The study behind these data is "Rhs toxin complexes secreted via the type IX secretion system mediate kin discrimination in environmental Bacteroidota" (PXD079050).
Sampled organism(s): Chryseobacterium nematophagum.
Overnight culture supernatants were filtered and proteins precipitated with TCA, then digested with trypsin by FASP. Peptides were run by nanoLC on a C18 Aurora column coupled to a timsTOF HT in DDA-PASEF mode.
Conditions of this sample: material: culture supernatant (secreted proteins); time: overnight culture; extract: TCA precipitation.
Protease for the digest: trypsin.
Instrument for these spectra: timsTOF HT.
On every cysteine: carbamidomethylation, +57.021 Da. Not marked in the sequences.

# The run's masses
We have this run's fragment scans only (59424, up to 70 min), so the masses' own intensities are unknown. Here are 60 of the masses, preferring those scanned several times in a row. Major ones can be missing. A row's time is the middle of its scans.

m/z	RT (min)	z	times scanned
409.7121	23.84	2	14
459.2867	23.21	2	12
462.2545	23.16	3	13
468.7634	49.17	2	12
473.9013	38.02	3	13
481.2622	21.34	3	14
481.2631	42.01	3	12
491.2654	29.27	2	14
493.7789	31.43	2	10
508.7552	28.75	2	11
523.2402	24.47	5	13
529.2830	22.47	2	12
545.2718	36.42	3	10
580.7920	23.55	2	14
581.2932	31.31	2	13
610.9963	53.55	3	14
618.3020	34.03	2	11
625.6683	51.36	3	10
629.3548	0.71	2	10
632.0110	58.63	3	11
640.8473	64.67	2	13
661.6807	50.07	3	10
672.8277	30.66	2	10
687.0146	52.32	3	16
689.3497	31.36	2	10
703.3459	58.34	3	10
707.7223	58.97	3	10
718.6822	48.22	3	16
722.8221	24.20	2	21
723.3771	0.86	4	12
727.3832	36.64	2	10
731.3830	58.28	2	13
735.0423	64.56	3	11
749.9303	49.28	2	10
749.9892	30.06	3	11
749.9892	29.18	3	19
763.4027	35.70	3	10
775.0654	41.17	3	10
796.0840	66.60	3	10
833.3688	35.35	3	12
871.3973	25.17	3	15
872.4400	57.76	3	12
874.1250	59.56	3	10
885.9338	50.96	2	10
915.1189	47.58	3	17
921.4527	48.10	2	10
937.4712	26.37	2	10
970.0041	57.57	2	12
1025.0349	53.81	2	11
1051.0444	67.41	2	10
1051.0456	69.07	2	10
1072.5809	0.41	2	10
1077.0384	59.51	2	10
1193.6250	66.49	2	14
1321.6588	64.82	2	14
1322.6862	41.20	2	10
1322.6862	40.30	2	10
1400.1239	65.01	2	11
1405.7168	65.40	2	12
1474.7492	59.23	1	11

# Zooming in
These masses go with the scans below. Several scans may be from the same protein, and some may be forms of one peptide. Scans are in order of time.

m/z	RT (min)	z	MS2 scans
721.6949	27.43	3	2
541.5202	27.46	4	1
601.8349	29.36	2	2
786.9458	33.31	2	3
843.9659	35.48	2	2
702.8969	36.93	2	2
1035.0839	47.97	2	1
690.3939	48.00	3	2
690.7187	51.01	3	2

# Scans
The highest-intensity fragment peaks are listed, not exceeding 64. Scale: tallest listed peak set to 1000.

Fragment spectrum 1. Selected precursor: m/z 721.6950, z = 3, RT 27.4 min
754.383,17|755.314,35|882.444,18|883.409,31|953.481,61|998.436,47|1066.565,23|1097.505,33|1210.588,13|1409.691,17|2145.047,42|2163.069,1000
Peak assignments: y5 = 755.314 | y6 +K = 883.409 | y7 +D = 998.436 | y8 +V = 1097.505 | y9 +L = 1210.588 | y11 +QA = 1409.691 | b7 = 754.383 | b8 +Q = 882.444 | b9 +A = 953.481 | b10 +L = 1066.565 | precursor = 2163.069
Candidate sequences:
#1 NTGRPLDQALVDKCEYQR: 90%
Source protein: Periplasmic beta-glucosidase (bglX, A0A3M7L6Z4)

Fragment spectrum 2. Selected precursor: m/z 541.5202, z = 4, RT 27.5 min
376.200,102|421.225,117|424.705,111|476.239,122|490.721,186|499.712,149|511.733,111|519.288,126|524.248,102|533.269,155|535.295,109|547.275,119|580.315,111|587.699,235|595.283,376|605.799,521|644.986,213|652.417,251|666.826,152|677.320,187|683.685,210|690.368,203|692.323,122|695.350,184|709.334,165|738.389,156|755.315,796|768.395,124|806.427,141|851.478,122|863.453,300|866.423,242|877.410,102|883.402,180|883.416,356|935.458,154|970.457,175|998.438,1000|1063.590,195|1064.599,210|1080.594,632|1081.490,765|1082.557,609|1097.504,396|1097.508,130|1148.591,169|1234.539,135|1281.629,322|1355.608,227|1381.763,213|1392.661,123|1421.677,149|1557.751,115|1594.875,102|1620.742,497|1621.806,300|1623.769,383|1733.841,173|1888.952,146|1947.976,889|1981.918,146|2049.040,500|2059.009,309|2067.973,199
The same neutral mass as scan 1, in a different charge state and at about the same time. Recurring here: scan 1's y5, y6, y7 and y8.
Peak assignments: y4 = 595.283 | y5 +C = 755.315 | y6 +K = 883.416 | y7 +D = 998.438 | y8 +V = 1097.504 | y9^2+ +L = 605.799 | y10 +A = 1281.629 | y16 = 1947.976 | y17 +T = 2049.040 | y17^3+ = 683.685 | y7-H2O^2+ = 490.721 | y11-NH3 = 1392.661
Candidate sequences:
#1 NTGRPLDQALVDKCEYQR: 99%
Source protein: Periplasmic beta-glucosidase (bglX, A0A3M7L6Z4)

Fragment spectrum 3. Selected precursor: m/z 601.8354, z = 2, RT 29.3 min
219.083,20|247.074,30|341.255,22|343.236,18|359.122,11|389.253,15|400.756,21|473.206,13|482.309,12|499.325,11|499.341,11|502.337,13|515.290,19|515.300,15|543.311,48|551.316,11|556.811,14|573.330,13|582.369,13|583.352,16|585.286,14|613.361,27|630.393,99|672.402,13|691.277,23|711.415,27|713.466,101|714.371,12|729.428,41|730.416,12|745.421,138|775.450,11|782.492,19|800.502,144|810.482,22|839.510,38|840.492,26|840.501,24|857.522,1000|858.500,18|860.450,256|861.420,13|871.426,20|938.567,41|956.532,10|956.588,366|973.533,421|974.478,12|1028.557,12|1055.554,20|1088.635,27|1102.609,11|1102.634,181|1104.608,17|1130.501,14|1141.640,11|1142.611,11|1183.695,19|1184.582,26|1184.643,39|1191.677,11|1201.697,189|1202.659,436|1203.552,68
Peak assignments: y3 +PVK = 343.236 | y4 +R = 499.341 | y6 +IT = 713.466 | y7 +S = 800.502 | y7^2+ = 400.756 | y8 +G = 857.522 | y9 +V = 956.588 | b2 +DM = 247.074 | y4-NH3 = 482.309 | y5-H2O = 582.369 | y5-NH3 = 583.352 | y7-H2O = 782.492 | y8-H2O = 839.510 | y8-NH3 = 840.492 | y9-H2O = 938.567 | a2 = 219.083 | precursor = 1202.659
Candidate sequences:
#1 DMVGSITRPVK: 99%
Source protein: Periplasmic beta-glucosidase (bglX, A0A3M7L6Z4)

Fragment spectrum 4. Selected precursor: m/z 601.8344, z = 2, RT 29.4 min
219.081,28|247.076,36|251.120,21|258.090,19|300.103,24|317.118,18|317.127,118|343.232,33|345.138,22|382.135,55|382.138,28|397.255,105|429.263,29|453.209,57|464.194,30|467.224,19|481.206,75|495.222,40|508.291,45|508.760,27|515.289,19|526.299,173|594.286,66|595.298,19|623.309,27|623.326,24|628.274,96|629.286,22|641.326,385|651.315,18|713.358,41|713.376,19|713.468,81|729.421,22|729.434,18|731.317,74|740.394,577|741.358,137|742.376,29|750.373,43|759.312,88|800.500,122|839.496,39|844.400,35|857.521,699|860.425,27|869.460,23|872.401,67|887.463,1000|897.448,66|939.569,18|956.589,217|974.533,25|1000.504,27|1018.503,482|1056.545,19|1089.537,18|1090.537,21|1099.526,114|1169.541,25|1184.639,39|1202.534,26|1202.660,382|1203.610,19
The same precursor as scan 3 and at about the same time. The peaks in common include scan 3's b2, y3, y6, y7, y8 and y9.
Peak assignments: y3 +PVK = 343.232 | y6 +ITR = 713.468 | y7 +S = 800.500 | y8 +G = 857.521 | y8^2+ = 429.263 | y9 +V = 956.589 | b2 +DM = 247.076 | b8 = 860.425 | b10 +PV = 1056.545 | y9-NH3 = 939.569 | a2 = 219.081 | precursor = 1202.660
Candidate sequences:
#1 DMVGSITRPVK: 99%
Source protein: Periplasmic beta-glucosidase (bglX, A0A3M7L6Z4)

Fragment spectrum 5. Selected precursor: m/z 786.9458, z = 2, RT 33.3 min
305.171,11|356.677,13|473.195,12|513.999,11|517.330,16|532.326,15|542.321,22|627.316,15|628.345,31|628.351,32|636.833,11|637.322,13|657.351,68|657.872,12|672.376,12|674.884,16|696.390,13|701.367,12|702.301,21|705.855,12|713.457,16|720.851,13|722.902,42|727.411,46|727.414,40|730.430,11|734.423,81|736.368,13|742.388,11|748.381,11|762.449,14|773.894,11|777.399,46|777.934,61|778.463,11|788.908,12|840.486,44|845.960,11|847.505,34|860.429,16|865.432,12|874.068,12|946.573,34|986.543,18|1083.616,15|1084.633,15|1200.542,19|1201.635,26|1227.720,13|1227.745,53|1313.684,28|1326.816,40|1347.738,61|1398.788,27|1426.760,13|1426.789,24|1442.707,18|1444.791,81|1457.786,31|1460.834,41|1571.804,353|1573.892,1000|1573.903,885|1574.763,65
Relative to scan 3, the neutral mass is about 370.22 Da heavier. Moved by the same mass: scan 3's y3 to 713.457 (y6 here), y8 to 1227.745 (y11 here), y9 to 1326.816 (y12 here).
Peak assignments: y4 = 517.330 | y6 +PV = 713.457 | y11 = 1227.745 | y12 +V = 1326.816 | b8 = 860.429 | b12 = 1313.684 | b12^2+ = 657.351 | b13 +L = 1426.760 | a13 = 1398.788 | precursor-H2O^2+ = 777.934
Candidate sequences:
#1 DMVGSITRPVKELK: 90%
Source protein: Periplasmic beta-glucosidase (bglX, A0A3M7L6Z4)

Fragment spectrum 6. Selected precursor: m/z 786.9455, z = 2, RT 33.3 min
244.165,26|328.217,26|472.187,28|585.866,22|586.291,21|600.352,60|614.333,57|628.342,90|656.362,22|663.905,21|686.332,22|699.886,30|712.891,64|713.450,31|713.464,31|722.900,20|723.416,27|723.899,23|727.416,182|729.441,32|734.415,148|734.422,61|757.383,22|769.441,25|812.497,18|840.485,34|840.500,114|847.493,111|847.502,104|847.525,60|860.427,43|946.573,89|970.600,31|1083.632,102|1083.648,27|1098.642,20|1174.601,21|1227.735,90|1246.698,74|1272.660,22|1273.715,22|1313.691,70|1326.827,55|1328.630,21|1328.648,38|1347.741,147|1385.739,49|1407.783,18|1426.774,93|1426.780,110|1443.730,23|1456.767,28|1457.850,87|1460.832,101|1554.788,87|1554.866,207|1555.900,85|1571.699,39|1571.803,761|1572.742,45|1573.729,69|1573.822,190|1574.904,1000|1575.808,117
The same precursor as scan 5 and at about the same time. The peaks in common include that scan's b8, b12, b13, y6, y11 and y12.
Peak assignments: y6 = 713.450 | y8 +TR = 970.600 | y10^2+ +SI = 585.866 | y11 +G = 1227.735 | y12 +V = 1326.827 | y12^2+ = 663.905 | y13 +M = 1457.850 | y13^2+ = 729.441 | b8 = 860.427 | b12 = 1313.691 | b13 +L = 1426.774 | b5-H2O = 472.187
Candidate sequences:
#1 DMVGSITRPVKELK: 90%
Source protein: Periplasmic beta-glucosidase (bglX, A0A3M7L6Z4)

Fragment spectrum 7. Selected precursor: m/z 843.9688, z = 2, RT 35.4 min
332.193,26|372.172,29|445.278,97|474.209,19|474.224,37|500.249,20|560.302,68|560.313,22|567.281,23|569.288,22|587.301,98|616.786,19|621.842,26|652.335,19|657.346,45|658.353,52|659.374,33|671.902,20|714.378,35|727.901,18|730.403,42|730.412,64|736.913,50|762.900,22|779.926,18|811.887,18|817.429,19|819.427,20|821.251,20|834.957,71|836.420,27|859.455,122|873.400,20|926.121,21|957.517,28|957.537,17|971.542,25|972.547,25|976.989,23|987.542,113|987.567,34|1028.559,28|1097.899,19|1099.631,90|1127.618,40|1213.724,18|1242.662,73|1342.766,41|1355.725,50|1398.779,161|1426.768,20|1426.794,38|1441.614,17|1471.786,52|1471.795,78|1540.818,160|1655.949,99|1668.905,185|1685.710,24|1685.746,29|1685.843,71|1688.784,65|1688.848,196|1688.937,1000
Peak assignments: y3 +ANK = 332.193 | y4 +I = 445.278 | y5 +D = 560.302 | y6 +V = 659.374 | y7 +A = 730.412 | y8 +E = 859.455 | y9 +K = 987.542 | y11 +LL = 1213.724 | y12 +E = 1342.766 | y13 +E = 1471.795 | b4 = 474.224 | b5 +L = 587.301 | b8 +LKE = 957.517 | b9 +A = 1028.559 | b10 +V = 1127.618 | b11 +D = 1242.662 | b11^2+ = 621.842 | b12 +I = 1355.725 | b13 +A = 1426.768 | b14 +N = 1540.818 | y13-NH3^2+ = 727.901 | b5-H2O = 569.288 | a10 = 1099.631 | a13 = 1398.779 | precursor-H2O^2+ = 834.957
Candidate sequences:
#1 SKEELLKEAVDIANK: 99%
Source protein: Periplasmic beta-glucosidase (bglX, A0A3M7L6Z4)

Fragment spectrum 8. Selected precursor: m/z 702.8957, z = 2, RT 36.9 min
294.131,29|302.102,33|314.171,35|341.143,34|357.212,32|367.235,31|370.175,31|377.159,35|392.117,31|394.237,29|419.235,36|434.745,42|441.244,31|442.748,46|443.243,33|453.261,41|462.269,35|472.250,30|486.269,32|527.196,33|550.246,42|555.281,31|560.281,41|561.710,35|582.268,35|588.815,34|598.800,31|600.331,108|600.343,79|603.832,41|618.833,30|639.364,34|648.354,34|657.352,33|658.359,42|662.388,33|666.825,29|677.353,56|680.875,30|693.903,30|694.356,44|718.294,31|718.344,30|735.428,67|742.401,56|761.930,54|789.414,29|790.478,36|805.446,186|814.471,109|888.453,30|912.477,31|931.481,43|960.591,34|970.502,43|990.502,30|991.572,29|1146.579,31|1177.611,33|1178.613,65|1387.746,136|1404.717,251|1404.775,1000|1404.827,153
Peak assignments: y5 = 600.331 | y7 +IT = 814.471 | y10 +TFD = 1177.611 | b7 = 805.446 | y3-NH3 = 357.212 | y8-NH3 = 912.477 | b8-H2O^2+ = 442.748 | b8-NH3^2+ = 443.243 | precursor = 1404.775
Candidate sequences:
#1 KVTFDITPENLK: 90%
Source protein: Periplasmic beta-glucosidase (bglX, A0A3M7L6Z4)

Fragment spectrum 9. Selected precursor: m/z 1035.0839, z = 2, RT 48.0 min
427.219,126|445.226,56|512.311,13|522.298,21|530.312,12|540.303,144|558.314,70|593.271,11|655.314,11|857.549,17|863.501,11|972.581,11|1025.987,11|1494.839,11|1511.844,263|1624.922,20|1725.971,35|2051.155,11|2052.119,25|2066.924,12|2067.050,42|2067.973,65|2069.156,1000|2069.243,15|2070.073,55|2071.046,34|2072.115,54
Peak assignments: y7 = 857.549 | y8 +D = 972.581 | y13 = 1511.844 | y14 +I = 1624.922 | y15 +T = 1725.971 | y15^2+ = 863.501 | b4 = 445.226 | b5 +I = 558.314 | y13-NH3 = 1494.839 | b4-H2O = 427.219 | b5-H2O = 540.303 | precursor = 2069.156
Candidate sequences:
#1 TEITIPQSQVDLLNELKK: 90%
Source protein: Periplasmic beta-glucosidase (bglX, A0A3M7L6Z4)

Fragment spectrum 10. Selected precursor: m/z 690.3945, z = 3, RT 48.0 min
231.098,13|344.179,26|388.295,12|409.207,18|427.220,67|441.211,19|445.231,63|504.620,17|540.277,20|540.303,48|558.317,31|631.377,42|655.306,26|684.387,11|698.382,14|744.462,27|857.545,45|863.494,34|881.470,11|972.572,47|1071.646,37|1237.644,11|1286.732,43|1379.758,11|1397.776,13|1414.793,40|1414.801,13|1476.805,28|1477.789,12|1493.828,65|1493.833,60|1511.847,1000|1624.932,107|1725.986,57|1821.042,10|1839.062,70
The same neutral mass as scan 9, in a different charge state and at about the same time. Recurring here: scan 9's b4, b5, y7, y8, y13, y14, y15 and y15^2+.
Peak assignments: y3 +LKK = 388.295 | y5 +NE = 631.377 | y6 +L = 744.462 | y7 +L = 857.545 | y8 +D = 972.572 | y9 +V = 1071.646 | y11 +SQ = 1286.732 | y12 +Q = 1414.793 | y13 +P = 1511.847 | y14 +I = 1624.932 | y15 +T = 1725.986 | y15^2+ = 863.494 | y16 +I = 1839.062 | b2 +TE = 231.098 | b3 +I = 344.179 | b4 +T = 445.231 | b5 +I = 558.317 | y12-NH3 = 1397.776 | y13-H2O = 1493.833 | y16-H2O = 1821.042 | b4-H2O = 427.220 | b5-H2O = 540.303 | precursor-H2O^3+ = 684.387 | internal PQSQ = 441.211 | internal PQSQV = 540.277 | internal PQSQVD = 655.306
Candidate sequences:
#1 TEITIPQSQVDLLNELKK: 99%
Source protein: Periplasmic beta-glucosidase (bglX, A0A3M7L6Z4)

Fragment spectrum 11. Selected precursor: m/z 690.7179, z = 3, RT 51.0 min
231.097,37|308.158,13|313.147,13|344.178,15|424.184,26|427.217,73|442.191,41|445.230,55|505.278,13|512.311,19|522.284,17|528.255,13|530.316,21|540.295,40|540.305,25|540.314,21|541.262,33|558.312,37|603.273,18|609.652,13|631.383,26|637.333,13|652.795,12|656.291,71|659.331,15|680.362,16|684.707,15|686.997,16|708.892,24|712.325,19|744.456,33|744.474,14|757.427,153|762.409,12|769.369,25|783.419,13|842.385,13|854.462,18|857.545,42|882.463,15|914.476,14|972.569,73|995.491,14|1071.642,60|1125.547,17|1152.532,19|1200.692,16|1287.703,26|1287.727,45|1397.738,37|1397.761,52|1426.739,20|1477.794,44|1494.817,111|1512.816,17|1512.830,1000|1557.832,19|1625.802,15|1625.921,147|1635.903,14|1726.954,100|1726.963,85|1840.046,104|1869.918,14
Against scan 10, this peptide measures about 0.97 Da heavier. Shared peaks include scan 10's b3, b4, b5, y5, y6, y7, y8 and y9. Shifted by that mass: scan 10's y11 to 1287.727, y13 to 1512.830, y14 to 1625.921, y15 to 1726.963, y16 to 1840.046.
Peak assignments: y5 = 631.383 | y6 +L = 744.456 | y7 +L = 857.545 | y8 +D = 972.569 | y9 +V = 1071.642 | y10 +Q(+0.98) = 1200.692 | y11 +S = 1287.727 | y13 +PQ = 1512.830 | y14 +I = 1625.921 | y15 +T = 1726.963 | y16 +I = 1840.046 | b2 +TE = 231.097 | b3 +I = 344.178 | b4 +T = 445.230 | b5 +I = 558.312 | b7 +PQ = 783.419 | y12-H2O = 1397.761 | y13-H2O = 1494.817 | b4-H2O = 427.217 | b5-H2O = 540.305 | a5 = 530.316 | precursor-H2O^3+ = 684.707 | internal PQSQ(+0.98) = 442.191 | internal PQSQ(+0.98)V = 541.262 | internal PQSQ(+0.98)VD = 656.291
Candidate sequences:
#1 TEITIPQSQ(+0.98)VDLLNELKK: 98%
Source protein: Periplasmic beta-glucosidase (bglX, A0A3M7L6Z4)

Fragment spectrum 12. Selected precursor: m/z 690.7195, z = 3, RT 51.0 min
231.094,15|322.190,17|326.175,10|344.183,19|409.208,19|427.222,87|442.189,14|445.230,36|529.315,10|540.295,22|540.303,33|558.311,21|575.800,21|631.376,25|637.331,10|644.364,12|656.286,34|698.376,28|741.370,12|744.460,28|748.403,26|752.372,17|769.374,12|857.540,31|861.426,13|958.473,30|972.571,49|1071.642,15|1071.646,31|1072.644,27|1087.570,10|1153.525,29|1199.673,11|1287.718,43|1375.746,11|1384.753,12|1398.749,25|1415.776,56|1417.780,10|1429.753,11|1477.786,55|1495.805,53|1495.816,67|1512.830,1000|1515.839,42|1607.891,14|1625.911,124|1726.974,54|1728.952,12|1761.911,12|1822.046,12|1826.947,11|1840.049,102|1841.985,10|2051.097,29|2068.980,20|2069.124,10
The same precursor as scan 11 and at about the same time. Shared peaks include that scan's y7, y8, y9, y11, y13, y14, y15 and y16.
Peak assignments: y5 = 631.376 | y6 +L = 744.460 | y7 +L = 857.540 | y8 +D = 972.571 | y9 +V = 1071.642 | y11 +SQ(+0.98) = 1287.718 | y11^2+ = 644.364 | y12 +Q = 1415.776 | y13 +P = 1512.830 | y14 +I = 1625.911 | y15 +T = 1726.974 | y16 +I = 1840.049 | b2 +TE = 231.094 | b3 +I = 344.183 | b4 +T = 445.230 | b5 +I = 558.311 | y12-NH3 = 1398.749 | y13-NH3 = 1495.805 | y13-NH3^2+ = 748.403 | y14-H2O = 1607.891 | y16-H2O = 1822.046 | b3-H2O = 326.175 | b4-H2O = 427.222 | b5-H2O = 540.303 | internal PQSQ(+0.98)VD = 656.286
Candidate sequences:
#1 TEITIPQSQ(+0.98)VDLLNELKK: 95%
Source protein: Periplasmic beta-glucosidase (bglX, A0A3M7L6Z4)

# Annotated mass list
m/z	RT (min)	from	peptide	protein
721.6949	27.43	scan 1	NTGRPLDQALVDKCEYQR	bglX
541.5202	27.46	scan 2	NTGRPLDQALVDKCEYQR	bglX
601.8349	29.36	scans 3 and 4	DMVGSITRPVK	bglX
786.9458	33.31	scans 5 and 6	DMVGSITRPVKELK	bglX
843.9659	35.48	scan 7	SKEELLKEAVDIANK	bglX
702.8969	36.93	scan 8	KVTFDITPENLK	bglX
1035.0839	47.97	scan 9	TEITIPQSQVDLLNELKK	bglX
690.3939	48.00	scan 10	TEITIPQSQVDLLNELKK	bglX
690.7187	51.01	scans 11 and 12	TEITIPQSQ(+0.98)VDLLNELKK	bglX

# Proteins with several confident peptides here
- Scans 1, 2, 3, 4, 5, 6, 7, 8, 9, 10, 11 and 12: 6 peptides of Periplasmic beta-glucosidase (bglX, A0A3M7L6Z4). These scans cover residues 491-505, 527-544, 618-635, 702-715 and 729-740 of its 775 residues.